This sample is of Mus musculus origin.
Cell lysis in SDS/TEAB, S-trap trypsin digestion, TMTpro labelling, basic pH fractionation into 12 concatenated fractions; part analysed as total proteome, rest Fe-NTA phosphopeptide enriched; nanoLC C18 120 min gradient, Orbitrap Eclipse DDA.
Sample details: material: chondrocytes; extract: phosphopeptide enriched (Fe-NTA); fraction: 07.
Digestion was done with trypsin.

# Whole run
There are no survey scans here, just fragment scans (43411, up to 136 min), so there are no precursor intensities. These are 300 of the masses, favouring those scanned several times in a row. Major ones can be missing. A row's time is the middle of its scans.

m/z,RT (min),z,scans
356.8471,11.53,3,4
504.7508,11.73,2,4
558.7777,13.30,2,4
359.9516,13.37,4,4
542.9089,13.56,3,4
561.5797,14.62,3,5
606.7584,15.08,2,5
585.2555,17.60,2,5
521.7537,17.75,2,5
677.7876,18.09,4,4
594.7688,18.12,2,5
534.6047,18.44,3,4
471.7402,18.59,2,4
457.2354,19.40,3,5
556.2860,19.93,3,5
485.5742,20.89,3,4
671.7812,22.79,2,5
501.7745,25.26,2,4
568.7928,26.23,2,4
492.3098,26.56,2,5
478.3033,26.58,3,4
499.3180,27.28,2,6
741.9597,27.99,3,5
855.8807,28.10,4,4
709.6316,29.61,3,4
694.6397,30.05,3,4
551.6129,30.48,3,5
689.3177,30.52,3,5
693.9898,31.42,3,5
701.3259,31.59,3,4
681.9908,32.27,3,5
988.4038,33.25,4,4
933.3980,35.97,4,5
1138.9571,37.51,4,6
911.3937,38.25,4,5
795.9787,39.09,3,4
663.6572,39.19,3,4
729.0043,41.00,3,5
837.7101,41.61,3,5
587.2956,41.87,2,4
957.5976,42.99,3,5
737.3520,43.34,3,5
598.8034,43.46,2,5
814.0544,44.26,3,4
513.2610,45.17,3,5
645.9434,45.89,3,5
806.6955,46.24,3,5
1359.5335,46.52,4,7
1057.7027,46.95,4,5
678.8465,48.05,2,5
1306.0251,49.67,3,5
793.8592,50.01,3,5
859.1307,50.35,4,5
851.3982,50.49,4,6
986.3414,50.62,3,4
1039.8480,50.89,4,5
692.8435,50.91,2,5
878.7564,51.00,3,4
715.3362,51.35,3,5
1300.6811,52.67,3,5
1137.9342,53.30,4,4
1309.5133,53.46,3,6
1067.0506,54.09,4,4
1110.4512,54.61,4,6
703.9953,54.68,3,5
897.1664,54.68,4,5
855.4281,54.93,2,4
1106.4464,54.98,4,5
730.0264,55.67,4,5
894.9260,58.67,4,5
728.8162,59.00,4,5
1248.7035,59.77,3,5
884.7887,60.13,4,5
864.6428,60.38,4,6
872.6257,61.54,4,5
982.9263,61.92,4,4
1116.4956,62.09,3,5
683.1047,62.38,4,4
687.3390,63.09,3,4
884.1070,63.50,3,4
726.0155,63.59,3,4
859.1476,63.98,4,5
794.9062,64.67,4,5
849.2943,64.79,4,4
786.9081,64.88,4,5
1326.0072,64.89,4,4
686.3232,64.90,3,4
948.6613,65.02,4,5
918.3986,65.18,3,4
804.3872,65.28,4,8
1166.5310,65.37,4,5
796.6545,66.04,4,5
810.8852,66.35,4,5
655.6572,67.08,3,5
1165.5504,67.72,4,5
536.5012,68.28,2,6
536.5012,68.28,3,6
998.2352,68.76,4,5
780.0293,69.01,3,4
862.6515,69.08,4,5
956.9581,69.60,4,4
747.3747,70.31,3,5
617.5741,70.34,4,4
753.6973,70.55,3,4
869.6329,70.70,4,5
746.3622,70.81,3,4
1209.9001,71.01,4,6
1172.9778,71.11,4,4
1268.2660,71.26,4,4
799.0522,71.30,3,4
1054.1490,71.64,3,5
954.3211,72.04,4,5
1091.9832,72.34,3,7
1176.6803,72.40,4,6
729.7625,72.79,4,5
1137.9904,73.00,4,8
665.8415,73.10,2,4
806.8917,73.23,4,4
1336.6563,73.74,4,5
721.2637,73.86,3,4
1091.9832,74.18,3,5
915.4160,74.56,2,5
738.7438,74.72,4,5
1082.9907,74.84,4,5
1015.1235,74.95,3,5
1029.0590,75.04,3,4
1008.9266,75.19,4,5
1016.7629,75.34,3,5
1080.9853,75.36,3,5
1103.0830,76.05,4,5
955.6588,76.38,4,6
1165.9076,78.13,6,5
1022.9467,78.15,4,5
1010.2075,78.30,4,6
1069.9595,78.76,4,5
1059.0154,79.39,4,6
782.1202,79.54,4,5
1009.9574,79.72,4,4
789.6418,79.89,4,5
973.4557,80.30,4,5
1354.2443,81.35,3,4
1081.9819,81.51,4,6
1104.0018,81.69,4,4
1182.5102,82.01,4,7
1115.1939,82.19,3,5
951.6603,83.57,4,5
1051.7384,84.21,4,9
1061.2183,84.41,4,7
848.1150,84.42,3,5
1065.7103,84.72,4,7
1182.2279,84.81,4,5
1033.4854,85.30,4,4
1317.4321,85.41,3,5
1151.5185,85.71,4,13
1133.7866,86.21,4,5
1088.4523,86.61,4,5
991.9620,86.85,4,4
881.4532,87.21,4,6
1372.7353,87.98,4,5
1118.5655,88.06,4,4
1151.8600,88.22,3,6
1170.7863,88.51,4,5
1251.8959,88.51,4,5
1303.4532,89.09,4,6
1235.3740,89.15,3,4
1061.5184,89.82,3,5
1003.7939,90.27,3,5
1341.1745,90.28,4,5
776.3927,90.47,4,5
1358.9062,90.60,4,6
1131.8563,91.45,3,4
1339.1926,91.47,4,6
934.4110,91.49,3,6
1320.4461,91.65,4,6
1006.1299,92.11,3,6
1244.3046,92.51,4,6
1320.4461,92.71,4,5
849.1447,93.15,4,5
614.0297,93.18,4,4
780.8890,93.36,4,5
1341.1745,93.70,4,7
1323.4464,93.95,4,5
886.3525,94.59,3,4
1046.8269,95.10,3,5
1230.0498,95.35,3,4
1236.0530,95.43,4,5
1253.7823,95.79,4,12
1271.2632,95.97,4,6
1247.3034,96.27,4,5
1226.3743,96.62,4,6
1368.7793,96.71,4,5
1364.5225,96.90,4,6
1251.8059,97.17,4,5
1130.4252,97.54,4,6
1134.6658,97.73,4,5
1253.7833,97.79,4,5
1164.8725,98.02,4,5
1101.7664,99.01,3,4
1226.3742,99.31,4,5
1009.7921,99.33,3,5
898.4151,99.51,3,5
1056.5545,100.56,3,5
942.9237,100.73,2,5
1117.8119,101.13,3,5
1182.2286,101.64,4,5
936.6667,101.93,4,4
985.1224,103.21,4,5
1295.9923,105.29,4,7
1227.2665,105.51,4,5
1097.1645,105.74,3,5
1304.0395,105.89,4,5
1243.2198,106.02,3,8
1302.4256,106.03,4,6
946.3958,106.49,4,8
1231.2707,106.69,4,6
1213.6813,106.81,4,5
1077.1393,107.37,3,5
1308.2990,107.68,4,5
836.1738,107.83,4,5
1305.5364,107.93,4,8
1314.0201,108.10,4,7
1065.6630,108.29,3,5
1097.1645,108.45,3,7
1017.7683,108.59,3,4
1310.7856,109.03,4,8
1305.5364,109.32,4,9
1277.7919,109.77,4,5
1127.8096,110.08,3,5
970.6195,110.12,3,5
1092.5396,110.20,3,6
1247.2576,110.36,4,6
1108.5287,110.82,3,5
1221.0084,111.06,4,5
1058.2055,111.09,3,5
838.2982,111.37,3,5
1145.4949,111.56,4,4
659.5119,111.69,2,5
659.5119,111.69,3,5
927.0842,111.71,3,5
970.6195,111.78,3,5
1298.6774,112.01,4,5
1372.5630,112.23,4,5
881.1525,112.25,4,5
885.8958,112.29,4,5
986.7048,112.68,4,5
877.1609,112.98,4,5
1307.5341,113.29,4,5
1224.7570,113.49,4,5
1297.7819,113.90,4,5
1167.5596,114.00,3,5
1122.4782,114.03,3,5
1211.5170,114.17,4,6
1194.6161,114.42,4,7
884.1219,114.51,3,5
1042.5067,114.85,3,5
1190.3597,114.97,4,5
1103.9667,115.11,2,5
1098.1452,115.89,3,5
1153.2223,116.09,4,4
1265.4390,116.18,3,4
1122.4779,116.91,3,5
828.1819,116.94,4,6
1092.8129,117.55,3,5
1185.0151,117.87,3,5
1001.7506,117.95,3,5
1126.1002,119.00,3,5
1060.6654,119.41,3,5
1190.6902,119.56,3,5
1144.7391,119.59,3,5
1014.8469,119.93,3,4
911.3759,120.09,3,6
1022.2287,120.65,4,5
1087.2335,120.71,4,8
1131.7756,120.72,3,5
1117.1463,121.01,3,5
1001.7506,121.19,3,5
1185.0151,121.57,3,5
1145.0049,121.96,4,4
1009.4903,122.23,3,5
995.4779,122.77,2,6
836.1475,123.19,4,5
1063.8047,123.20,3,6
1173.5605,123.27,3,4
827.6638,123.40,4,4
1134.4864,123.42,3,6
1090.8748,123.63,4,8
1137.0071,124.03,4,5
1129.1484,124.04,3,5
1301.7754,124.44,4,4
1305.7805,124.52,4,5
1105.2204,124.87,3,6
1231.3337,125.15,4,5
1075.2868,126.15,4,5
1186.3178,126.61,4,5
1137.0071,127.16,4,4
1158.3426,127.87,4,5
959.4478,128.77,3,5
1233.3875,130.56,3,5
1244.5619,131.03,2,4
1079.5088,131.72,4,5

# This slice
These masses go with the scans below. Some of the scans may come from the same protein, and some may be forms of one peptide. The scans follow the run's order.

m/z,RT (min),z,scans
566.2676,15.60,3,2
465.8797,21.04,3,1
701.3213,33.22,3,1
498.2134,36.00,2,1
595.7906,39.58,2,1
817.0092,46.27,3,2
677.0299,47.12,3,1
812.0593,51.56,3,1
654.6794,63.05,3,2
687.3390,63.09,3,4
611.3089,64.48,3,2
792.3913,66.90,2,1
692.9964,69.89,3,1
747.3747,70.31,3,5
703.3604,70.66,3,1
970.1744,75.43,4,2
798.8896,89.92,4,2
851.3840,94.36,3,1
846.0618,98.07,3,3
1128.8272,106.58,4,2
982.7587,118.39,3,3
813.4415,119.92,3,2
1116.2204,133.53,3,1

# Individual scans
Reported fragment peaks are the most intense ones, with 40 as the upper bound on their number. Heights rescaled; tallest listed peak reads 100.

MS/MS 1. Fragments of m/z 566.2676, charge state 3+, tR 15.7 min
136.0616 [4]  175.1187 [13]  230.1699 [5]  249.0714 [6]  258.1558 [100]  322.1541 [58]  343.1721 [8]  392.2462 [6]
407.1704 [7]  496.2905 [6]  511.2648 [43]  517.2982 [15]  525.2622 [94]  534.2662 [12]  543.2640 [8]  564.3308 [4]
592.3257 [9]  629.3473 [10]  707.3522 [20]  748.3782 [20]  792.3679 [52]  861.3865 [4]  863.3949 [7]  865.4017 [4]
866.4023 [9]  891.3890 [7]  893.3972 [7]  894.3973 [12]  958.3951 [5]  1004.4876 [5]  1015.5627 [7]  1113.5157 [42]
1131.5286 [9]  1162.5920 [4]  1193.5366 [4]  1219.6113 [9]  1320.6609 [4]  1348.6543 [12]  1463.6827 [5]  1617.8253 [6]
Rank 1: [Acetyl]-ATDELAS[Phospho]K[TMTpro]LS[Phospho]R, medium, 75% / [Acetyl]-AT[Phospho]DELASK[TMTpro]LS[Phospho]R, very low, 10%
Protein: EF-hand domain-containing protein D2 (Efhd2, Q9D8Y0)
Fragment ions for the first candidate:
- y1, 175.12
- b9-H3PO4(2+), 629.35
- y10(2+), 792.37

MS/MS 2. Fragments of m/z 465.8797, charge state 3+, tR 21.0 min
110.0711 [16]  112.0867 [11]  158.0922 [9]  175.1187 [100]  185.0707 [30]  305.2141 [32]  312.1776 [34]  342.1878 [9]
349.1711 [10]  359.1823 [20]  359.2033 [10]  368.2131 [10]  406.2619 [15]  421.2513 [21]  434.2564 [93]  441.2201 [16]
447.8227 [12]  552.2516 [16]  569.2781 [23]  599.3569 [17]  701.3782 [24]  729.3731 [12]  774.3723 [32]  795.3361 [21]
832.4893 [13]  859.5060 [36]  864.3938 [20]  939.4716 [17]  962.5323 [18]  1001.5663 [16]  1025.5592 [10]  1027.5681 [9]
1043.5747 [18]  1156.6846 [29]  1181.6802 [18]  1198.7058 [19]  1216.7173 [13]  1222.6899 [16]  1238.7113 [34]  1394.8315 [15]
Rank 1: [TMTpro]-EPS[Phospho]EQEHR, high, 99%
Protein: Smad nuclear-interacting protein 1 (Snip1, Q8BIZ6)
Fragment ions:
- imm. H, 110.07
- imm. R-NH3, 112.09
- y1-NH3, 158.09
- y1, 175.12
- intact tag, 305.21
- y2, 312.18
- a1, 406.26
- b1, 434.26
- y3, 441.22
- y4-NH3, 552.25
- y4, 569.28
- b4-H3PO4, 729.37
- y7-H3PO4, 864.39

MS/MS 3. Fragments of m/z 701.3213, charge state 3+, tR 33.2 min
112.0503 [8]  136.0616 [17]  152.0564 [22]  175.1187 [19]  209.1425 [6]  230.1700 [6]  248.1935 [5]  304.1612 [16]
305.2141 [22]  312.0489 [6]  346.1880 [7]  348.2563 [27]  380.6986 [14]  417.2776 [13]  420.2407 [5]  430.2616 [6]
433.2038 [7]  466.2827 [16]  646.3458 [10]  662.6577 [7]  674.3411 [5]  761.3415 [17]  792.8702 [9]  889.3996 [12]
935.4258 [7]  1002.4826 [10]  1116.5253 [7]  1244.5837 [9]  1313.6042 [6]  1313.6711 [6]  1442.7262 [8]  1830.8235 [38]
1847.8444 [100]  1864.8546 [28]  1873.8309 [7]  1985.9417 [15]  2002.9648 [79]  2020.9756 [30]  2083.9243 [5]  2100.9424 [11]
Rank 1: [TMTpro]-DRDS[Phospho]QNLQAQEEER, high, 99%
Protein: Smad nuclear-interacting protein 1 (Snip1, Q8BIZ6)
Fragment ions:
- y1, 175.12
- y2, 304.16
- intact tag, 305.21
- b3(2+), 346.19
- b4-H3PO4(2+), 380.70
- b1, 420.24
- y3, 433.20
- b3-NH3, 674.34
- y6, 761.34
- y13-H3PO4(2+), 792.87
- y7, 889.40
- y8, 1002.48
- y9, 1116.53
- y10, 1244.58
- y11-H3PO4, 1313.60
- b10-H3PO4, 1442.73

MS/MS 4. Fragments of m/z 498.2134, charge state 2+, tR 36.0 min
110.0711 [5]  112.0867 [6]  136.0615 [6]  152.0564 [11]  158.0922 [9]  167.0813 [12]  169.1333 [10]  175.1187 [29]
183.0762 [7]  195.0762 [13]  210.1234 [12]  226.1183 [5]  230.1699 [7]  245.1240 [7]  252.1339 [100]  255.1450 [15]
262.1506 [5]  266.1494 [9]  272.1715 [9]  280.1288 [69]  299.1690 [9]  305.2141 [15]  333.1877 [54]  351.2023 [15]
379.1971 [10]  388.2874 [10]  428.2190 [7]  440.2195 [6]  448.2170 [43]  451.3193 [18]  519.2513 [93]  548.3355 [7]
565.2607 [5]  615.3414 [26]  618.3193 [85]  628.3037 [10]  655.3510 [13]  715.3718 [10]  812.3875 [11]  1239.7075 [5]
Rank 1: [Acetyl]-AS[Phospho]PVADASR, high, 99%
Protein: Zinc finger protein 692 (Znf692, Q3U381)
Fragment ions:
- imm. R-NH3, 112.09
- y1-NH3, 158.09
- y1, 175.12
- b2-H3PO4, 183.08
- y2-NH3, 245.12
- y2, 262.15
- b3-H3PO4, 280.13
- y3, 333.19
- b4-H3PO4, 379.20
- y4, 448.22
- y5, 519.25
- b6-H3PO4, 565.26
- y6, 618.32
- y7, 715.37

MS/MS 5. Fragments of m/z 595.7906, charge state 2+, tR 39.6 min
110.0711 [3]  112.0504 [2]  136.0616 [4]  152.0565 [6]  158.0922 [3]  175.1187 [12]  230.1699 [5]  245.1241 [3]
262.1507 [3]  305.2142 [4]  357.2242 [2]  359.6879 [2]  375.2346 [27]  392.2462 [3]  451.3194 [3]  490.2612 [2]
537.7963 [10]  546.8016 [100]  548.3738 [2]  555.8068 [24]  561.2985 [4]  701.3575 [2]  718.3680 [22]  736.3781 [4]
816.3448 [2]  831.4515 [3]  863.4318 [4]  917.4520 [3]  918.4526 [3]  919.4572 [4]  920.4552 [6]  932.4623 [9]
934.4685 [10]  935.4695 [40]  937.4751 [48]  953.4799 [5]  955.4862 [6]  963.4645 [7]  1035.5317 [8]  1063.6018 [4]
Rank 1: [TMTpro]-SAS[Phospho]ADLSR, fairly high, 95%
Protein: Microtubule-associated protein 4 (Map4, P27546)
Fragment ions:
- y1-NH3, 158.09
- y1, 175.12
- y2-NH3, 245.12
- y2, 262.15
- intact tag, 305.21
- y3-H2O, 357.22
- y3, 375.23
- b1, 392.25
- y4, 490.26
- precursor-H3PO4(2+), 546.80
- y5, 561.30
- y7-H3PO4, 701.36
- b5-H3PO4, 718.37
- b5, 816.34
- b6-H3PO4, 831.45

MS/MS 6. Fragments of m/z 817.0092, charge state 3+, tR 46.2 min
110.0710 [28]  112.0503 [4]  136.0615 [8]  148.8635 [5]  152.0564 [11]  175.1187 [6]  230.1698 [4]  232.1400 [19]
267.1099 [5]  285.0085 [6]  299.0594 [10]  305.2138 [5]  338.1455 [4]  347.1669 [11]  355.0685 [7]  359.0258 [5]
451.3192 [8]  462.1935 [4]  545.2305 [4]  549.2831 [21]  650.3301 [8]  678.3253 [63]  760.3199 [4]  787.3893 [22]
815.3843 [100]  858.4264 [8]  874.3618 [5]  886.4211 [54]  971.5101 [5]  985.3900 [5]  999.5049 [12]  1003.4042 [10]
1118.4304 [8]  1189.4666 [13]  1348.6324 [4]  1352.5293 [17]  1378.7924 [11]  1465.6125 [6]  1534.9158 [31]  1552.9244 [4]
Rank 1: [TMTpro]-EDEHAIYADENTNT[Phospho]DDGR, medium, 80% / [TMTpro]-EDEHAIYADENT[Phospho]NTDDGR, very low, 20%
Protein: Nuclear pore complex protein Nup153 (Nup153, E9Q3G8)
Fragment ions for the first candidate:
- imm. H, 110.07
- y1, 175.12
- y2, 232.14
- int EH, 267.11
- intact tag, 305.21
- int EHA, 338.15
- y3, 347.17
- y4, 462.19
- y5-H3PO4, 545.23
- b2, 549.28
- a3, 650.33
- b3, 678.33
- y7-H3PO4, 760.32
- a4, 787.39
- b4, 815.38
- a5, 858.43
- y8-H3PO4, 874.36
- b5, 886.42
- a6, 971.51
- b6, 999.50
- y9-H3PO4, 1003.40
- y10-H3PO4, 1118.43
- y11-H3PO4, 1189.47
- b9, 1348.63
- y12-H3PO4, 1352.53
- y13-H3PO4, 1465.61

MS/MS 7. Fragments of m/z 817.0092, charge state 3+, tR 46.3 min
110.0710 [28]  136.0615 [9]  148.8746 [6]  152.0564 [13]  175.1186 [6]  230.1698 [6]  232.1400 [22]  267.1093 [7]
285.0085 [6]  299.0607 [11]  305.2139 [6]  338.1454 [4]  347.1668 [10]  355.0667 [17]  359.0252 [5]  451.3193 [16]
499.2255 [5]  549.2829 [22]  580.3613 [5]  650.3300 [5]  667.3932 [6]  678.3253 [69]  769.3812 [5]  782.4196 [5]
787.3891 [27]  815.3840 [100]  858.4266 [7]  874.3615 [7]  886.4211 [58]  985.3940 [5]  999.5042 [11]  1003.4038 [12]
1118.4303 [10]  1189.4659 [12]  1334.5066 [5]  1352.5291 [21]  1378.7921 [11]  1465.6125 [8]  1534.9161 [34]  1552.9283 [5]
Rank 1: [TMTpro]-EDEHAIYADENTNT[Phospho]DDGR, low, 50% / [TMTpro]-EDEHAIYADENT[Phospho]NTDDGR, low, 50%
Protein: Nuclear pore complex protein Nup153 (Nup153, E9Q3G8)
Fragment ions for the first candidate:
- imm. H, 110.07
- y1, 175.12
- y2, 232.14
- int EH, 267.11
- intact tag, 305.21
- int EHA, 338.15
- y3, 347.17
- b2, 549.28
- a3, 650.33
- b3, 678.33
- a4, 787.39
- b4, 815.38
- a5, 858.43
- y8-H3PO4, 874.36
- b5, 886.42
- b6, 999.50
- y9-H3PO4, 1003.40
- y10-H3PO4, 1118.43
- y11-H3PO4, 1189.47
- y12-H3PO4, 1352.53
- y13-H3PO4, 1465.61

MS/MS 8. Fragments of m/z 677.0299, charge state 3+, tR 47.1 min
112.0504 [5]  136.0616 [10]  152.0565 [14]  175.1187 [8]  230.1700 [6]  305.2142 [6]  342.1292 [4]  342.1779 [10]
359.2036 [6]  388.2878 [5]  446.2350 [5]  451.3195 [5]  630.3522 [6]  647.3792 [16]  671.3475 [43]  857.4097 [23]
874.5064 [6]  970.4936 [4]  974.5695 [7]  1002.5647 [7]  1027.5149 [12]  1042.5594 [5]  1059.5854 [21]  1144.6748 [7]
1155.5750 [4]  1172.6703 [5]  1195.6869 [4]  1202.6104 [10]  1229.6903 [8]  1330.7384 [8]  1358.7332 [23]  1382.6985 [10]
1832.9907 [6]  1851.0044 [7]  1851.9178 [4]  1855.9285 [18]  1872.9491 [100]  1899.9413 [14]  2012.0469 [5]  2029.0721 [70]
Rank 1: [TMTpro]-RADLNQGIGEPQSPSR, high, 99%
Protein: EF-hand domain-containing protein D2 (Efhd2, Q9D8Y0)
Fragment ions:
- y1, 175.12
- intact tag, 305.21
- y3-NH3, 342.18
- y3, 359.20
- y4, 446.24
- b3-NH3, 630.35
- b3, 647.38
- y6, 671.35
- y8, 857.41
- b5, 874.51
- y9, 970.49
- a6, 974.57
- b6, 1002.56
- y10, 1027.51
- b7-NH3, 1042.56
- b7, 1059.59
- a8, 1144.67
- y11, 1155.58
- b8, 1172.67
- b9, 1229.69
- a10, 1330.74
- b10, 1358.73
- y13, 1382.70
- precursor, 2029.07

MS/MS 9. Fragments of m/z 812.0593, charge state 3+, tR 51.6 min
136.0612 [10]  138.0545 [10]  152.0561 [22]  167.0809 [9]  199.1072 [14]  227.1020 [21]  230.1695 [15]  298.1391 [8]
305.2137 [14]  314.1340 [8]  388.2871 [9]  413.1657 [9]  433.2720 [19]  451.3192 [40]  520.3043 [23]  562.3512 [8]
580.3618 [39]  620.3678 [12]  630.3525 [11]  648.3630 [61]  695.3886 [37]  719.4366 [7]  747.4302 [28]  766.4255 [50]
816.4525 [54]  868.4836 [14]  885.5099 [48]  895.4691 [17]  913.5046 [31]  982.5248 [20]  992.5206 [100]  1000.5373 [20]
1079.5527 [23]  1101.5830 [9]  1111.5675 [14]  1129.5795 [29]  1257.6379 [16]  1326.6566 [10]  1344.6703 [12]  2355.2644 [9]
Rank 1: [TMTpro]-GASQVS[Phospho]PSEQSPEADEK[TMTpro], high, 98%
Protein: E3 ubiquitin-protein ligase TTC3 (Ttc3, O88196)
Fragment ions:
- int PE-CO, 199.11
- int PE, 227.10
- int PEA, 298.14
- intact tag, 305.21
- int PSE, 314.13
- int PEAD, 413.17
- b2, 433.27
- y1, 451.32
- b3, 520.30
- y2-H2O, 562.35
- y2, 580.36
- a4, 620.37
- b4-H2O, 630.35
- b4, 648.36
- y3, 695.39
- a5, 719.44
- b5, 747.43
- y4, 766.43
- b6-H3PO4, 816.45
- y5, 895.47
- b7-H3PO4, 913.50
- y6, 992.52
- b8-H3PO4, 1000.54
- y7, 1079.55
- b9-H3PO4, 1129.58
- b10-H3PO4, 1257.64
- b11-H3PO4, 1344.67

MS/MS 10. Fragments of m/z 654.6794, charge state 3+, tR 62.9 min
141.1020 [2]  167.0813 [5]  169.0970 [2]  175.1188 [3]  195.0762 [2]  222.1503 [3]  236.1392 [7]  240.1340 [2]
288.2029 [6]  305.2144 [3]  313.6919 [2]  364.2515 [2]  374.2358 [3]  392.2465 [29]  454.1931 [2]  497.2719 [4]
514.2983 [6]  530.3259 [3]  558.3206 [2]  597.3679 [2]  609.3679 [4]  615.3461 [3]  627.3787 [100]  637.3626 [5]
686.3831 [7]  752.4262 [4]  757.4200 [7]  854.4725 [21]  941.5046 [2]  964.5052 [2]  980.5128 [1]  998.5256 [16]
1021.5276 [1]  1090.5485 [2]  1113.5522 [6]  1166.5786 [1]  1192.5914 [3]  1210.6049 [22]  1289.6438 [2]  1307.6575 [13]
Rank 1: [TMTpro]-SPS[Dehydrated]PPPDGSPAATPEIR, medium, 80%
Protein: Myc box-dependent-interacting protein 1 (Bin1, O08539), if the peptide is right
Fragment ions:
- int PA-CO, 141.10
- int PS[Dehydrated], 167.08
- int PA, 169.10
- y1, 175.12
- int PAA, 240.13
- y2, 288.20
- intact tag, 305.21
- a1, 364.25
- b1, 392.25
- int PPDGS, 454.19
- y4-NH3, 497.27
- y4, 514.30
- a3, 530.33
- b3, 558.32
- y5, 615.35
- b4-H2O, 637.36
- y6, 686.38
- b5, 752.43
- y7, 757.42
- y8, 854.47
- y9, 941.50
- b7, 964.51
- y10-H2O, 980.51
- y10, 998.53
- b8, 1021.53
- b9-H2O, 1090.55
- y11, 1113.55
- y12-H2O, 1192.59
- y12, 1210.60
- y13-H2O, 1289.64
- y13, 1307.66

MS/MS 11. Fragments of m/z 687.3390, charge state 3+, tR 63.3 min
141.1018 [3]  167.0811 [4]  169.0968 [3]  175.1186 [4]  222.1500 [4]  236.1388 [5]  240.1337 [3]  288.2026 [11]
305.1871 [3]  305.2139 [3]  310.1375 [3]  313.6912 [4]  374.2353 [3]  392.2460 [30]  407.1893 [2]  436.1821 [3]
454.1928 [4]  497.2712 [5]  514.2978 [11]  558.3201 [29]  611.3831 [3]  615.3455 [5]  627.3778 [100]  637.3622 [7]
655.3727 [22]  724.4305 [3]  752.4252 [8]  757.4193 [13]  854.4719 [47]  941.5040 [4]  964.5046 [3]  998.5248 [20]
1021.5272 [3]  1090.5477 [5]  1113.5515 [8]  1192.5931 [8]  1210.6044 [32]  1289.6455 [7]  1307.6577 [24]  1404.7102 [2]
Rank 1: [TMTpro]-SPS[Phospho]PPPDGSPAATPEIR, fairly high, 95%
Protein: Myc box-dependent-interacting protein 1 (Bin1, O08539)
Fragment ions:
- int PA-CO, 141.10
- int PA, 169.10
- y1, 175.12
- int PAA, 240.13
- y2, 288.20
- intact tag, 305.21
- int PPD, 310.14
- b1, 392.25
- int PPPD, 407.19
- int PPDGS, 454.19
- y4-NH3, 497.27
- y4, 514.30
- b3-H3PO4, 558.32
- y5, 615.35
- b4-H3PO4, 655.37
- b5-H3PO4, 752.43
- y7, 757.42
- y8, 854.47
- y9, 941.50
- b7-H3PO4, 964.50
- y10, 998.52
- b8-H3PO4, 1021.53
- y11, 1113.55
- y12-H2O, 1192.59
- y12, 1210.60
- y13-H2O, 1289.65
- y13, 1307.66
- y14, 1404.71

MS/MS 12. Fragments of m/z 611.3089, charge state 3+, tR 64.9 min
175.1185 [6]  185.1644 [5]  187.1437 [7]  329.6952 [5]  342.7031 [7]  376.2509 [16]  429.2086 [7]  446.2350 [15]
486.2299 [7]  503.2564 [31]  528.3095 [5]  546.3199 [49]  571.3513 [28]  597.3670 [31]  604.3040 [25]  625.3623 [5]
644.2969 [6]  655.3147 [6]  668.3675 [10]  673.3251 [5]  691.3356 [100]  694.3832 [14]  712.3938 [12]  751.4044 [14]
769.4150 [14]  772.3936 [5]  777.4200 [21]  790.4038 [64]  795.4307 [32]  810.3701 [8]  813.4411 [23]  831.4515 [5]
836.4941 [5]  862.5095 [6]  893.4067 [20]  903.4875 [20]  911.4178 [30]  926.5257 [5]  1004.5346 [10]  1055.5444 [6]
Rank 1: [TMTpro]-ATS[Phospho]PSTLVSTGPSSR, fairly high, 85% / [TMTpro]-AT[Phospho]SPSTLVSTGPSSR, very low, 15%
Protein: Microtubule-associated protein 4 (Map4, P27546)
Fragment ions for the first candidate:
- y1, 175.12
- b1, 376.25
- y4-NH3, 429.21
- y4, 446.24
- y5-NH3, 486.23
- y5, 503.26
- b3-H3PO4, 546.32
- y6, 604.30
- b3, 644.30
- y7-H2O, 673.33
- y7, 691.34
- y8-H2O, 772.39
- y8, 790.40
- b5-H2O, 810.37
- b6-H3PO4, 831.45
- y9, 903.49
- b6-H2O, 911.42
- y10, 1004.53

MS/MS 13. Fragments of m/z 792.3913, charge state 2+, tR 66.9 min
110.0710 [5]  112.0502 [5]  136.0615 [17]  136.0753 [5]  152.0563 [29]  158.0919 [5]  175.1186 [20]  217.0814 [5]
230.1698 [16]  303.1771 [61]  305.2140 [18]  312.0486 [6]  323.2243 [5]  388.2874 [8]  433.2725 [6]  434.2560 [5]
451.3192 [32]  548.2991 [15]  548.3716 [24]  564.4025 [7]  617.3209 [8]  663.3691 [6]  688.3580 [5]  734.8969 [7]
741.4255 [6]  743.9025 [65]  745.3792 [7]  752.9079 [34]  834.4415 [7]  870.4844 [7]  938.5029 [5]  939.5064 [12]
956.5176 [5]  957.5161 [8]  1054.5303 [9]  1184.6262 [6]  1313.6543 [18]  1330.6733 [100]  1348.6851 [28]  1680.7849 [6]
Rank 1: [TMTpro]-QDS[Phospho]AGPILDGAR, high, 99%
Protein: Cingulin-like protein 1 (Cgnl1, Q6AW69)
Fragment ions:
- y1-NH3, 158.09
- y1, 175.12
- y3, 303.18
- intact tag, 305.21
- b1, 433.27
- b2, 548.30
- b3-H3PO4, 617.32
- b4-H3PO4, 688.36
- y7, 741.43
- b5-H3PO4, 745.38
- y10-H3PO4, 938.50

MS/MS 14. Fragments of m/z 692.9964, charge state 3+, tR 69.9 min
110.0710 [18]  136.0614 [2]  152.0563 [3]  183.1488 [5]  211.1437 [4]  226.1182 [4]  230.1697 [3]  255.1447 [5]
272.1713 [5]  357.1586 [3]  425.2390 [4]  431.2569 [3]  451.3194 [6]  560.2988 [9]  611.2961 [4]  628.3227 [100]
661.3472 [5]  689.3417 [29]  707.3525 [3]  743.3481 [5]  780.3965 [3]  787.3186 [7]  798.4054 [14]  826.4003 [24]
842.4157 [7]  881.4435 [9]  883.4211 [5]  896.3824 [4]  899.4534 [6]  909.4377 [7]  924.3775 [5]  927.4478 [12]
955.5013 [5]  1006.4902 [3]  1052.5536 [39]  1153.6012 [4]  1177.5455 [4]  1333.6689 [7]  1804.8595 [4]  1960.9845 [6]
Rank 1: [TMTpro]-GS[Phospho]EEHTPLVDPQMPR, high, 99%
Protein: Tubby-related protein 3 (Tulp3, O88413)
Fragment ions:
- imm. H, 110.07
- int PL-CO, 183.15
- int PL, 211.14
- int PQ, 226.12
- y2-NH3, 255.14
- y2, 272.17
- int PQM, 357.16
- int PLVD, 425.24
- b2-H3PO4, 431.26
- b3-H3PO4, 560.30
- y5-NH3, 611.30
- y5, 628.32
- b4-H3PO4, 689.34
- y6, 743.35
- b4, 787.32
- b5-H3PO4, 826.40
- y7, 842.42
- a5, 896.38
- b5, 924.38
- b6-H3PO4, 927.45
- y8, 955.50
- y9, 1052.55
- y10, 1153.60

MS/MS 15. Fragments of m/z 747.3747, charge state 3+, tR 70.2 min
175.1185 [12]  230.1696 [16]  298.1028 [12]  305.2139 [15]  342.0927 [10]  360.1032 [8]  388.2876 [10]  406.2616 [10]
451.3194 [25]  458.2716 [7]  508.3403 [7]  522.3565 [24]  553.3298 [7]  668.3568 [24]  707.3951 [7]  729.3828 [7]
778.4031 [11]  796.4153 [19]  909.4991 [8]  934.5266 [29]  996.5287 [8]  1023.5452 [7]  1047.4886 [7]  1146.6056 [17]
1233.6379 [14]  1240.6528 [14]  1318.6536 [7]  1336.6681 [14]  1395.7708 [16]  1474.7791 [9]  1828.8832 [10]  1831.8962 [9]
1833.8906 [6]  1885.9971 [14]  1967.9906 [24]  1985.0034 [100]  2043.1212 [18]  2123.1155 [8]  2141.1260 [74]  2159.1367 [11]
Rank 1: [TMTpro]-TFDQLSPDES[Phospho]K[TMTpro]ER, high, 99%
Protein: Reticulocalbin-1 (Rcn1, Q05186)
Fragment ions:
- y1, 175.12
- intact tag, 305.21
- b1, 406.26
- b2, 553.33
- b3, 668.36
- b4-H2O, 778.40
- b4, 796.42
- b5, 909.50
- y5-H3PO4, 934.53
- b6, 996.53
- y7-H3PO4, 1146.61
- y8-H3PO4, 1233.64
- y10-H3PO4, 1474.78

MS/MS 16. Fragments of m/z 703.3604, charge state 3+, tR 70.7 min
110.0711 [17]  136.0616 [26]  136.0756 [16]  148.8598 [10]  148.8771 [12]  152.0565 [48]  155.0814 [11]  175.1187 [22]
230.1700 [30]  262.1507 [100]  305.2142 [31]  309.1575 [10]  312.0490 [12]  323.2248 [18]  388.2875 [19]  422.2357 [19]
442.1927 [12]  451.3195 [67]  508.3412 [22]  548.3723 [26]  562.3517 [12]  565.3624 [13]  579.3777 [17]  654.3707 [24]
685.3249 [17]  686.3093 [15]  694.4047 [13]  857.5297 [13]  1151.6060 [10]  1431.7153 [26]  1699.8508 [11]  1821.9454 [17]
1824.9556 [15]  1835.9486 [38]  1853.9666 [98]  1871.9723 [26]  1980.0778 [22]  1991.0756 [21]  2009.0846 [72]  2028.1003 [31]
Rank 1: [TMTpro]-ERPSS[Phospho]WSSLDQK[TMTpro], low, 55% / [TMTpro]-ERPS[Phospho]SWSSLDQK[TMTpro], very low, 35%
Protein: Protein Shroom3 (Shroom3, Q9QXN0)
Fragment ions for the first candidate:
- intact tag, 305.21
- b5-H3PO4(2+), 422.24
- y1, 451.32
- y2-NH3, 562.35
- y2, 579.38
- y3, 694.40
- b10-H3PO4, 1431.72

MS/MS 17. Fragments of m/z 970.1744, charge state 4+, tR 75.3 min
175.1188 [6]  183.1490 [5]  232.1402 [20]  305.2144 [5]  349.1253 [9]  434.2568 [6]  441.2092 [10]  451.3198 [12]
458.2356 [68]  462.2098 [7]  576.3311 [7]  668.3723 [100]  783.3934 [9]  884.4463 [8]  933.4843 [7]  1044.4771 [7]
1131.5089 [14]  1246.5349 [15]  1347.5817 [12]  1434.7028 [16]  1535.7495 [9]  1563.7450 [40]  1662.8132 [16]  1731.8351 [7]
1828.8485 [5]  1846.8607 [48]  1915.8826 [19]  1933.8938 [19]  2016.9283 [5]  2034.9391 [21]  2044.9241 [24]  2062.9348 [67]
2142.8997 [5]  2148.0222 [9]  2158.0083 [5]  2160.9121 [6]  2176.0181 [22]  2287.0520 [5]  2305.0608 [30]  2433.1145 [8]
Rank 1: [TMTpro]-EAALEDRESEEVS[Phospho]DSELEQTDSC[Carbamidomethyl]TDPLPEGR, medium, 80% / [TMTpro]-EAALEDRESEEVSDS[Phospho]ELEQTDSC[Carbamidomethyl]TDPLPEGR, very low, 20%
Protein: Poly(A)-specific ribonuclease PARN (Parn, Q8VDG3)
Fragment ions for the first candidate:
- y1, 175.12
- y2, 232.14
- intact tag, 305.21
- b1, 434.26
- y4-NH3, 441.21
- y4, 458.24
- b3, 576.33
- y6, 668.37
- y7, 783.39
- y8, 884.45
- b6, 933.48
- y9, 1044.48
- y10, 1131.51
- y11, 1246.53
- y12, 1347.58
- b10, 1434.70
- a11, 1535.75
- b11, 1563.75
- b12, 1662.81
- b13-H3PO4, 1731.84
- b14-H3PO4, 1846.86
- b15-H3PO4, 1933.89
- b16-H3PO4, 2062.93
- b16-H2O, 2142.90
- b16, 2160.91
- b17-H3PO4, 2176.02
- b18-H3PO4, 2305.06
- b19-H3PO4, 2433.11

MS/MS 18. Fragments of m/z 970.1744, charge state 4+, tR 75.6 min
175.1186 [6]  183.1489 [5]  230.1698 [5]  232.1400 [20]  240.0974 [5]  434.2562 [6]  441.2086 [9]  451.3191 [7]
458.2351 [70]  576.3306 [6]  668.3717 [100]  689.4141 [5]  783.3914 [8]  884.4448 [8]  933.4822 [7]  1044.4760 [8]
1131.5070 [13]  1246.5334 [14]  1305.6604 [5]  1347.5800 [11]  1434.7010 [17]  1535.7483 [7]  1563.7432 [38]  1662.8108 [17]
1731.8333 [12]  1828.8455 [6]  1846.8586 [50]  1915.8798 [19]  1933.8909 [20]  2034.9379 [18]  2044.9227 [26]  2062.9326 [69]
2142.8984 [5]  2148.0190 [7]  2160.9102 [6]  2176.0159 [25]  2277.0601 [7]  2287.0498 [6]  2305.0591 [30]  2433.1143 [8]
Rank 1: [TMTpro]-EAALEDRESEEVS[Phospho]DSELEQTDSC[Carbamidomethyl]TDPLPEGR, medium, 80% / [TMTpro]-EAALEDRESEEVSDS[Phospho]ELEQTDSC[Carbamidomethyl]TDPLPEGR, very low, 20%
Protein: Poly(A)-specific ribonuclease PARN (Parn, Q8VDG3)
Fragment ions for the first candidate:
- y1, 175.12
- y2, 232.14
- b1, 434.26
- y4-NH3, 441.21
- y4, 458.24
- b3, 576.33
- y6, 668.37
- b4, 689.41
- y7, 783.39
- y8, 884.44
- b6, 933.48
- y9, 1044.48
- y10, 1131.51
- y11, 1246.53
- b9, 1305.66
- y12, 1347.58
- b10, 1434.70
- a11, 1535.75
- b11, 1563.74
- b12, 1662.81
- b13-H3PO4, 1731.83
- b14-H3PO4, 1846.86
- b15-H3PO4, 1933.89
- b16-H3PO4, 2062.93
- b16-H2O, 2142.90
- b16, 2160.91
- b17-H3PO4, 2176.02
- b18-H3PO4, 2305.06
- b19-H3PO4, 2433.11

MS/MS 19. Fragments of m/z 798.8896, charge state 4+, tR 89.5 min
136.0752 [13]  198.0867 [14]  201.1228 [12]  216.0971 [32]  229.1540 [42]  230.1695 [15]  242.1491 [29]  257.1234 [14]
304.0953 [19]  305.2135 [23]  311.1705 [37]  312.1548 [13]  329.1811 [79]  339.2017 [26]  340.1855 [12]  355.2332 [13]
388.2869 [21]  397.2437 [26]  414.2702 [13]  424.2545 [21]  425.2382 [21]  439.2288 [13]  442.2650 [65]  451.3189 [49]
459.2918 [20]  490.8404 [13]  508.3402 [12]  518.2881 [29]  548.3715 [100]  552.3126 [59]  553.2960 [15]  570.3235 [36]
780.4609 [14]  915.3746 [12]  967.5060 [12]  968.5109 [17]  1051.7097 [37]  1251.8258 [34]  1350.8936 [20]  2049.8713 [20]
Rank 1: [TMTpro]-SGS[Phospho]PSDNS[Phospho]GAEEMEVSLAK[TMTpro]PK[TMTpro], medium, 70% / [TMTpro]-SGS[Phospho]PS[Phospho]DNSGAEEMEVSLAK[TMTpro]PK[TMTpro], very low, 5% / [TMTpro]-S[Phospho]GSPSDNS[Phospho]GAEEMEVSLAK[TMTpro]PK[TMTpro], very low, 5%
Protein: RAC-alpha serine/threonine-protein kinase (Akt1, P31750)
Fragment ions for the first candidate:
- intact tag, 305.21
- y1, 451.32
- y3(2+), 490.84
- b3-H3PO4, 518.29
- y2, 548.37
- b6, 915.37
- y4, 1051.71
- y6, 1251.83
- y7, 1350.89

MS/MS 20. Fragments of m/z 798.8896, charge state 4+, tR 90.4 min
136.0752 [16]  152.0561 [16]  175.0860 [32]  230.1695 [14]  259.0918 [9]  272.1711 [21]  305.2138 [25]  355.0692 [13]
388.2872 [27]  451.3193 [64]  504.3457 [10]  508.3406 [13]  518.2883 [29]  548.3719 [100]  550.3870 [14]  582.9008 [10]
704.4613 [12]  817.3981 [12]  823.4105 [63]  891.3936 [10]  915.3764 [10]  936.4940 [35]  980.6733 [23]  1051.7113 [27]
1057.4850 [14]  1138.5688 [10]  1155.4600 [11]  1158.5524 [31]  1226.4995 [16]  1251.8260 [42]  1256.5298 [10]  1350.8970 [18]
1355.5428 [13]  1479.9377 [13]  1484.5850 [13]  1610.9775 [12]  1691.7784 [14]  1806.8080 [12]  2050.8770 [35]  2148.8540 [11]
Rank 1: [TMTpro]-SGS[Phospho]PSDNS[Phospho]GAEEMEVSLAK[TMTpro]PK[TMTpro], medium, 70% / [TMTpro]-S[Phospho]GSPSDNS[Phospho]GAEEMEVSLAK[TMTpro]PK[TMTpro], very low, 25%
Protein: RAC-alpha serine/threonine-protein kinase (Akt1, P31750)
Fragment ions for the first candidate:
- int EE, 259.09
- intact tag, 305.21
- y1, 451.32
- int AK[TMTpro], 504.35
- b3-H3PO4, 518.29
- y2, 548.37
- y5(2+), 582.90
- int SLAK[TMTpro], 704.46
- b6-H3PO4, 817.40
- b6, 915.38
- y3, 980.67
- y4, 1051.71
- b9-H3PO4, 1155.46
- b10-H3PO4, 1226.50
- y6, 1251.83
- y7, 1350.90
- b11-H3PO4, 1355.54
- y8, 1479.94
- b12-H3PO4, 1484.59
- y9, 1610.98

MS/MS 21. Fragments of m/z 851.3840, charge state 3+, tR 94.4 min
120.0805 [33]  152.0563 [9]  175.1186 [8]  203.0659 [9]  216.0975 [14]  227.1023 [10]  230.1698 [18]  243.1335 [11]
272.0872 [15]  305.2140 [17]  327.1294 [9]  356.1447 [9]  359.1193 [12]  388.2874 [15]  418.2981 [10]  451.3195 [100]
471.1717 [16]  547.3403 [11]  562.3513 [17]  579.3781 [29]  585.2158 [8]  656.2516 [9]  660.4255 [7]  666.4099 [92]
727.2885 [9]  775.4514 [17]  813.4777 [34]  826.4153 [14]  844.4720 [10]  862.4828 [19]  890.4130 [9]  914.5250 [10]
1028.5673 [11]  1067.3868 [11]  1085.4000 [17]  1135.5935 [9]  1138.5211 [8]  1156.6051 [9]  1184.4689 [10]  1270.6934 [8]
Rank 1: [TMTpro]-LELDSFGSVNES[Phospho]PSGM[Oxidation]QQAR, low, 55% / [TMTpro]-LELDSFGS[Phospho]VNESPSGM[Oxidation]QQAR, very low, 20%
Protein: Telomere-associated protein RIF1 (Rif1, Q6PR54), if the peptide is right
Fragment ions for the first candidate:
- imm. F, 120.08
- y1, 175.12
- intact tag, 305.21
- b1, 418.30
- b2, 547.34
- y10-NH3(2+), 585.22
- b3, 660.43
- b4, 775.45
- y8-CH4SO, 826.42
- b5-H2O, 844.47
- b5, 862.48
- y8, 890.41
- b8-H2O, 1135.59

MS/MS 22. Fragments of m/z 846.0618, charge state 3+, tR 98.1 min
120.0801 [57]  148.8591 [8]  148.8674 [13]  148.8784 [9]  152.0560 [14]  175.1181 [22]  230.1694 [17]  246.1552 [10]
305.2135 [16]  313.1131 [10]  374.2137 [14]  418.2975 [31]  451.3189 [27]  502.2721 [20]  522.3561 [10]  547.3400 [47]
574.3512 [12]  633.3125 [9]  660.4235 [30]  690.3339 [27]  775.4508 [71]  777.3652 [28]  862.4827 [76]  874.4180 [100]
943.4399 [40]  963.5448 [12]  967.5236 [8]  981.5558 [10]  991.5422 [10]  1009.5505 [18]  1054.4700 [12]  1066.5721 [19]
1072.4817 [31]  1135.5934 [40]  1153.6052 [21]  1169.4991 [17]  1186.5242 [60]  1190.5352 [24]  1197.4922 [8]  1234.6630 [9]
Rank 1: [TMTpro]-LELDSFGSVNES[Phospho]PSGMQQAR, high, 99%
Protein: Telomere-associated protein RIF1 (Rif1, Q6PR54)
Fragment ions:
- imm. F, 120.08
- y1, 175.12
- y2, 246.16
- intact tag, 305.21
- y3, 374.21
- b1, 418.30
- y4, 502.27
- b2, 547.34
- y5, 633.31
- b3, 660.42
- y6, 690.33
- b4, 775.45
- y7, 777.37
- b5, 862.48
- y8, 874.42
- y9-H3PO4, 943.44
- a6, 981.56
- b6-H2O, 991.54
- b6, 1009.55
- b7, 1066.57
- y10-H3PO4, 1072.48
- b8-H2O, 1135.59
- b8, 1153.61
- y11-H3PO4, 1186.52
- b9-H2O, 1234.66

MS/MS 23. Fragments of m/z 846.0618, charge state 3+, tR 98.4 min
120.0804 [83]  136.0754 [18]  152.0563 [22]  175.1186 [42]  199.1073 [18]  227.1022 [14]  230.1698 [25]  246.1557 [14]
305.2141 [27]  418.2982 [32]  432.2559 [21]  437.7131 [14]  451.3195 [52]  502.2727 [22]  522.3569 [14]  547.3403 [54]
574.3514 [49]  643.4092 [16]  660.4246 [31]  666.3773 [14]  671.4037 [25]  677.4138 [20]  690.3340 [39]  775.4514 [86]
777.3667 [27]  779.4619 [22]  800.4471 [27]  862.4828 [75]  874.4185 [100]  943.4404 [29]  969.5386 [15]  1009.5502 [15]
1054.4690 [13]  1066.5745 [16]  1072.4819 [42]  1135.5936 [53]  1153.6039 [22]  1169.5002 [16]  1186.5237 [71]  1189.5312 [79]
Same precursor as scan 22 and at about the same time. The peaks in common include scan 22's b7, b8, y1, y2, y4, y6, y7 and y8.
Rank 1: [TMTpro]-LELDSFGSVNES[Phospho]PSGMQQAR, high, 99%
Protein: Telomere-associated protein RIF1 (Rif1, Q6PR54)
Fragment ions:
- imm. F, 120.08
- y1, 175.12
- y2, 246.16
- intact tag, 305.21
- b1, 418.30
- y8(2+), 437.71
- y4, 502.27
- b2, 547.34
- b3, 660.42
- y6, 690.33
- b4, 775.45
- y7, 777.37
- b5, 862.48
- y8, 874.42
- y9-H3PO4, 943.44
- b6, 1009.55
- b7, 1066.57
- y10-H3PO4, 1072.48
- b8-H2O, 1135.59
- b8, 1153.60
- y11-H3PO4, 1186.52

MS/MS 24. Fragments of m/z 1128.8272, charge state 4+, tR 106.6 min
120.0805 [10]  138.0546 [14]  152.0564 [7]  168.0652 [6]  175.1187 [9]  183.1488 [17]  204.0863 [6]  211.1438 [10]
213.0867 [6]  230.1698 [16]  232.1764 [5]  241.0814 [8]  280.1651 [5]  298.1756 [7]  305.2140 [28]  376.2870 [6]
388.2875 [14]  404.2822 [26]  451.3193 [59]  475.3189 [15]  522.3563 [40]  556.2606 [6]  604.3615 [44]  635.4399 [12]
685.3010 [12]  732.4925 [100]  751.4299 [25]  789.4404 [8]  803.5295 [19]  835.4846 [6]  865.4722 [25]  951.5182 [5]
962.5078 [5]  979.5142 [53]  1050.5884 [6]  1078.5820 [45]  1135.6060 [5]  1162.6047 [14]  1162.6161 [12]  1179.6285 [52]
Rank 1: [TMTpro]-VAEFNNVTPLSEEEVTSVK[TMTpro]DMS[Phospho]PSAETEAPLAK[TMTpro], low, 40% / [TMTpro]-VAEFNNVTPLSEEEVTSVK[TMTpro]DMSPSAET[Phospho]EAPLAK[TMTpro], very low, 15% / [TMTpro]-VAEFNNVTPLSEEEVTSVK[TMTpro]DMSPS[Phospho]AETEAPLAK[TMTpro], very low, 10% / [TMTpro]-VAEFNNVTPLS[Phospho]EEEVTSVK[TMTpro]DMSPSAETEAPLAK[TMTpro], very low, 10%
Protein: Microtubule-associated protein 4 (Map4, P27546), if the peptide is right
Fragment ions for the first candidate:
- imm. F, 120.08
- int PL-CO, 183.15
- int PL, 211.14
- int VTP-H2O, 280.17
- int VTP, 298.18
- intact tag, 305.21
- a1, 376.29
- b1, 404.28
- y1, 451.32
- b2, 475.32
- y2, 522.36
- int PLSEE, 556.26
- b3, 604.36
- y3, 635.44
- int PLSEEE, 685.30
- y4, 732.49
- b4, 751.43
- y5, 803.53
- b5, 865.47
- a6, 951.52
- b6, 979.51
- a7, 1050.59
- b7, 1078.58
- b8-NH3, 1162.60
- b8, 1179.63

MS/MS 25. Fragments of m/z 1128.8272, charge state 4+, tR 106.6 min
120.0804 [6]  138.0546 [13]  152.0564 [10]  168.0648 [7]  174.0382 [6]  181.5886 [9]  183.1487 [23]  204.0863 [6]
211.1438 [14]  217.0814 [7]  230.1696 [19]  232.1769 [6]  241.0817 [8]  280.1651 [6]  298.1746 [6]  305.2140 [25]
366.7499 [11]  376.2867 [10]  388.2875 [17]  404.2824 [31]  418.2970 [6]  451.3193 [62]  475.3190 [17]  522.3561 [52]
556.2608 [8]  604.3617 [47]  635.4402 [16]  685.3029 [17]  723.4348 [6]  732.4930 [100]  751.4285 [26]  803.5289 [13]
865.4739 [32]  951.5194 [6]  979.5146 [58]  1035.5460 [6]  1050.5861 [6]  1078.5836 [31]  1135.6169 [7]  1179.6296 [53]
Rank 1: [TMTpro]-VAEFNNVTPLSEEEVTSVK[TMTpro]DMS[Phospho]PSAETEAPLAK[TMTpro], low, 40% / [TMTpro]-VAEFNNVTPLSEEEVTSVK[TMTpro]DMSPSAET[Phospho]EAPLAK[TMTpro], very low, 10% / [TMTpro]-VAEFNNVTPLSEEEVTSVK[TMTpro]DMSPS[Phospho]AETEAPLAK[TMTpro], very low, 10% / [TMTpro]-VAEFNNVTPLS[Phospho]EEEVTSVK[TMTpro]DMSPSAETEAPLAK[TMTpro], very low, 10%
Protein: Microtubule-associated protein 4 (Map4, P27546), if the peptide is right
Fragment ions for the first candidate:
- imm. F, 120.08
- int PL-CO, 183.15
- int PL, 211.14
- int SE, 217.08
- int VTP-H2O, 280.17
- int VTP, 298.17
- intact tag, 305.21
- y4(2+), 366.75
- a1, 376.29
- b1, 404.28
- y1, 451.32
- b2, 475.32
- y2, 522.36
- int PLSEE, 556.26
- b3, 604.36
- y3, 635.44
- int PLSEEE, 685.30
- a4, 723.43
- y4, 732.49
- b4, 751.43
- y5, 803.53
- b5, 865.47
- a6, 951.52
- b6, 979.51
- a7, 1050.59
- b7, 1078.58
- b8, 1179.63

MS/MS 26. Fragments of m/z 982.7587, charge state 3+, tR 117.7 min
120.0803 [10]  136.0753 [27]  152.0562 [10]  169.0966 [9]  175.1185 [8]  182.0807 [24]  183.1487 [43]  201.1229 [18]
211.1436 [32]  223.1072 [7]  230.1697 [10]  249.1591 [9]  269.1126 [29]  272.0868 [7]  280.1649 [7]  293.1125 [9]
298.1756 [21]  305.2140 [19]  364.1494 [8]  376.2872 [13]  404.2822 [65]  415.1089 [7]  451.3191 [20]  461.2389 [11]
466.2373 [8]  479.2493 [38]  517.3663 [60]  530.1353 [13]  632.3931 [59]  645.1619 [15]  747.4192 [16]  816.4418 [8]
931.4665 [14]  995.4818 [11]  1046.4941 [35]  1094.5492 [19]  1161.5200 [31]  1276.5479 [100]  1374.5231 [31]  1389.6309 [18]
Rank 1: [TMTpro]-VLDDS[Phospho]DDDDLSSDAGSLYEAPLSY, high, 99%
Protein: Cingulin-like protein 1 (Cgnl1, Q6AW69)
Fragment ions:
- imm. Y, 136.08
- int AP, 169.10
- y1, 182.08
- int PL-CO, 183.15
- int LS, 201.12
- int PL, 211.14
- y2, 269.11
- int PLS-H2O, 280.16
- int YE, 293.11
- int PLS, 298.18
- intact tag, 305.21
- int YEA, 364.15
- a1, 376.29
- b1, 404.28
- y4-H2O, 461.24
- y4, 479.25
- b2, 517.37
- b3, 632.39
- b4, 747.42
- b5-H3PO4, 816.44
- b6-H3PO4, 931.47
- b7-H3PO4, 1046.49
- b8-H3PO4, 1161.52
- b9-H3PO4, 1276.55
- b9, 1374.52
- b10-H3PO4, 1389.63

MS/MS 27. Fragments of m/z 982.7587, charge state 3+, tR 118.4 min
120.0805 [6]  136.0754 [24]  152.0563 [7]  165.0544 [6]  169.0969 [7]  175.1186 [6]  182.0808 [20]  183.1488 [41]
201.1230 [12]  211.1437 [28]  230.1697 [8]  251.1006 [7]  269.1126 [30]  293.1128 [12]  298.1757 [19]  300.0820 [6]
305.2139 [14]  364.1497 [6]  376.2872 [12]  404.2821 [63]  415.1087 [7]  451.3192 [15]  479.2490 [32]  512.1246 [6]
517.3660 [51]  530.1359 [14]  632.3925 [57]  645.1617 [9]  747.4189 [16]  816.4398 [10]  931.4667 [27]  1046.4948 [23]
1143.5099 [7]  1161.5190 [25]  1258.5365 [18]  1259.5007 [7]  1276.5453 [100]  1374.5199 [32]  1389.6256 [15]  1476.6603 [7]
Same precursor as scan 26. The peaks in common include that scan's b1, b2, b3, b4, b9, y1, y2 and y4.
Rank 1: [TMTpro]-VLDDS[Phospho]DDDDLSSDAGSLYEAPLSY, high, 99%
Protein: Cingulin-like protein 1 (Cgnl1, Q6AW69)
Fragment ions:
- imm. Y, 136.08
- int AP, 169.10
- y1, 182.08
- int PL-CO, 183.15
- int LS, 201.12
- int PL, 211.14
- y2-H2O, 251.10
- y2, 269.11
- int YE, 293.11
- int PLS, 298.18
- intact tag, 305.21
- int YEA, 364.15
- a1, 376.29
- b1, 404.28
- y4, 479.25
- b2, 517.37
- b3, 632.39
- b4, 747.42
- b5-H3PO4, 816.44
- b6-H3PO4, 931.47
- b7-H3PO4, 1046.49
- b8-H3PO4, 1161.52
- b8, 1259.50
- b9-H3PO4, 1276.55
- b9, 1374.52
- b10-H3PO4, 1389.63
- b11-H3PO4, 1476.66

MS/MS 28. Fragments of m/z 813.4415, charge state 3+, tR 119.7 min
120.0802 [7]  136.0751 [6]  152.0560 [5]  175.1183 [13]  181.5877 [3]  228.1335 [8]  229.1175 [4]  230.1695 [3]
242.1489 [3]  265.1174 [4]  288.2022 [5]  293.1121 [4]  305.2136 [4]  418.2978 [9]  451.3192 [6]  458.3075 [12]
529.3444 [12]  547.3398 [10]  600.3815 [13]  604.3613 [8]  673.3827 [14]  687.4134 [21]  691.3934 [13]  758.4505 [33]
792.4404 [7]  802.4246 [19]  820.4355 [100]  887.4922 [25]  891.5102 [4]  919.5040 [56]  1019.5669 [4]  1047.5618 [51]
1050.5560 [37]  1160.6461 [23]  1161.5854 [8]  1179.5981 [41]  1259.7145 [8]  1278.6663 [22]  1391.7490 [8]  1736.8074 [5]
Rank 1: [TMTpro]-LEGSEVQLVEYEASAAGLIR, high, 99%
Protein: Dipeptidyl peptidase 3 (Dpp3, Q99KK7)
Fragment ions:
- imm. Y, 136.08
- y1, 175.12
- int VQ, 228.13
- int EV, 229.12
- int QL, 242.15
- int EY-CO, 265.12
- y2, 288.20
- int EY, 293.11
- intact tag, 305.21
- b1, 418.30
- y4, 458.31
- y5, 529.34
- b2, 547.34
- y6, 600.38
- b3, 604.36
- b4-H2O, 673.38
- y7, 687.41
- b4, 691.39
- y8, 758.45
- a5, 792.44
- b5-H2O, 802.42
- b5, 820.44
- y9, 887.49
- a6, 891.51
- b6, 919.50
- a7, 1019.57
- b7, 1047.56
- y10, 1050.56
- b8, 1160.65
- y11-H2O, 1161.59
- y11, 1179.60
- b9, 1259.71
- y12, 1278.67
- y13, 1391.75

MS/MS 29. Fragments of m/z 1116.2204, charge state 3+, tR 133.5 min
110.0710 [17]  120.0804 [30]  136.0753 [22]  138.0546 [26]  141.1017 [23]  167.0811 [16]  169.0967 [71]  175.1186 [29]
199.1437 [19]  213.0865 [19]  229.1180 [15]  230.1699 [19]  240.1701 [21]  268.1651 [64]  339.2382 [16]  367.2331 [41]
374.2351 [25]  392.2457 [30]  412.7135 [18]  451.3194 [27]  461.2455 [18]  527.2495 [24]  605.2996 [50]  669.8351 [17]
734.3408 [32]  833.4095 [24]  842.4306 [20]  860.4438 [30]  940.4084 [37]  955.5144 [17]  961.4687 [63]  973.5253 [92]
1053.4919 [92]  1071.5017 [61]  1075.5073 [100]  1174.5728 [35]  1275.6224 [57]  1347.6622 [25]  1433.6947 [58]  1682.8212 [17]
Rank 1: [TMTpro]-SPS[Phospho]QSSLPAVVVETFSATVNGAVEGSAGTGR, low, 45% / [TMTpro]-SPSQS[Phospho]SLPAVVVETFSATVNGAVEGSAGTGR, very low, 30% / [TMTpro]-S[Phospho]PSQSSLPAVVVETFSATVNGAVEGSAGTGR, very low, 10%
Protein: a variant or close relative of Myc box-dependent-interacting protein 1 (Bin1, O08539)
Fragment ions for the first candidate:
- imm. F, 120.08
- int PA-CO, 141.10
- int PA, 169.10
- y1, 175.12
- int VV, 199.14
- int VE, 229.12
- int PAV, 268.17
- int PAVV, 367.23
- b1, 392.25
- y5, 461.25
- y7, 605.30
- y8, 734.34
- y9, 833.41
- b6-H3PO4, 860.44
- b6-H2O, 940.41
- y11, 961.47
- b7-H3PO4, 973.53
- b7-H2O, 1053.49
- b7, 1071.50
- y12, 1075.51
- y13, 1174.57
- y14, 1275.62
- y16, 1433.69

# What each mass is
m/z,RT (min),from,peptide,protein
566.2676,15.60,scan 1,[Acetyl]-ATDELAS[Phospho]K[TMTpro]LS[Phospho]R (site uncertain),Efhd2
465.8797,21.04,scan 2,[TMTpro]-EPS[Phospho]EQEHR,Snip1
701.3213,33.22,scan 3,[TMTpro]-DRDS[Phospho]QNLQAQEEER,Snip1
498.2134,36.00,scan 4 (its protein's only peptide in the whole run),[Acetyl]-AS[Phospho]PVADASR,Znf692 (rests on one peptide)
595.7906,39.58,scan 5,[TMTpro]-SAS[Phospho]ADLSR,Map4
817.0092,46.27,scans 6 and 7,[TMTpro]-EDEHAIYADENTNT[Phospho]DDGR (site uncertain),Nup153
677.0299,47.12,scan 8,[TMTpro]-RADLNQGIGEPQSPSR,Efhd2
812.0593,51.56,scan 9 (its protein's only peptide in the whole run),[TMTpro]-GASQVS[Phospho]PSEQSPEADEK[TMTpro],Ttc3 (rests on one peptide)
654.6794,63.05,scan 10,[TMTpro]-SPS[Dehydrated]PPPDGSPAATPEIR (uncertain),"Bin1, if the peptide is right"
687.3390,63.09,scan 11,[TMTpro]-SPS[Phospho]PPPDGSPAATPEIR,Bin1
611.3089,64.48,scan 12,[TMTpro]-ATS[Phospho]PSTLVSTGPSSR (site uncertain),Map4
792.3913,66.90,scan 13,[TMTpro]-QDS[Phospho]AGPILDGAR,Cgnl1
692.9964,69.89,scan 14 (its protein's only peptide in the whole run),[TMTpro]-GS[Phospho]EEHTPLVDPQMPR,Tulp3 (rests on one peptide)
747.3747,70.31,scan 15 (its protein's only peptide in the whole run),[TMTpro]-TFDQLSPDES[Phospho]K[TMTpro]ER,Rcn1 (rests on one peptide)
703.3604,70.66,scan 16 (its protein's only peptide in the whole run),[TMTpro]-ERPSS[Phospho]WSSLDQK[TMTpro] (site uncertain),Shroom3 (rests on one peptide)
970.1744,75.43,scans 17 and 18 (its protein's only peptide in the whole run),[TMTpro]-EAALEDRESEEVS[Phospho]DSELEQTDSC[Carbamidomethyl]TDPLPEGR (site uncertain),Parn (rests on one peptide)
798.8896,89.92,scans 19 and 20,[TMTpro]-SGS[Phospho]PSDNS[Phospho]GAEEMEVSLAK[TMTpro]PK[TMTpro] (site uncertain),Akt1
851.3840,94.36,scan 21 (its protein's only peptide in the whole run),[TMTpro]-LELDSFGSVNES[Phospho]PSGM[Oxidation]QQAR (uncertain),"Rif1, if the peptide is right (rests on one peptide)"
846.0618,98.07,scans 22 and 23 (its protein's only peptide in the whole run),[TMTpro]-LELDSFGSVNES[Phospho]PSGMQQAR,Rif1 (rests on one peptide)
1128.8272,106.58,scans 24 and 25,[TMTpro]-VAEFNNVTPLSEEEVTSVK[TMTpro]DMS[Phospho]PSAETEAPLAK[TMTpro] (only a guess),"Map4, if the peptide is right"
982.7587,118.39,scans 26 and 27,[TMTpro]-VLDDS[Phospho]DDDDLSSDAGSLYEAPLSY,Cgnl1
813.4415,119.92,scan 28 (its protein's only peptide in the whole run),[TMTpro]-LEGSEVQLVEYEASAAGLIR,Dpp3 (rests on one peptide)
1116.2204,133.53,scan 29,[TMTpro]-SPS[Phospho]QSSLPAVVVETFSATVNGAVEGSAGTGR (site uncertain),a variant or close relative of Bin1

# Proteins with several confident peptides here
- Scans 1 and 8: 2 peptides of EF-hand domain-containing protein D2 (Efhd2, Q9D8Y0). These scans cover residues 2-12 and 62-77 of its 240 residues.
- Scans 2 and 3: 2 peptides of Smad nuclear-interacting protein 1 (Snip1, Q8BIZ6). These scans cover residues 118-125 and 156-169 of its 383 residues.
- Scans 5 and 12: 2 peptides of Microtubule-associated protein 4 (Map4, P27546). These scans cover residues 783-797 and 826-833 of its 1125 residues. Scans 24 and 25 may belong here too.
- Scans 11 and 29: 2 peptides of Myc box-dependent-interacting protein 1 (Bin1, O08539) or of its close relatives. Scan 10 may belong here too.
- Scans 13, 26 and 27: 2 peptides of Cingulin-like protein 1 (Cgnl1, Q6AW69). These scans cover residues 282-293 and 1262-1285 of its 1297 residues.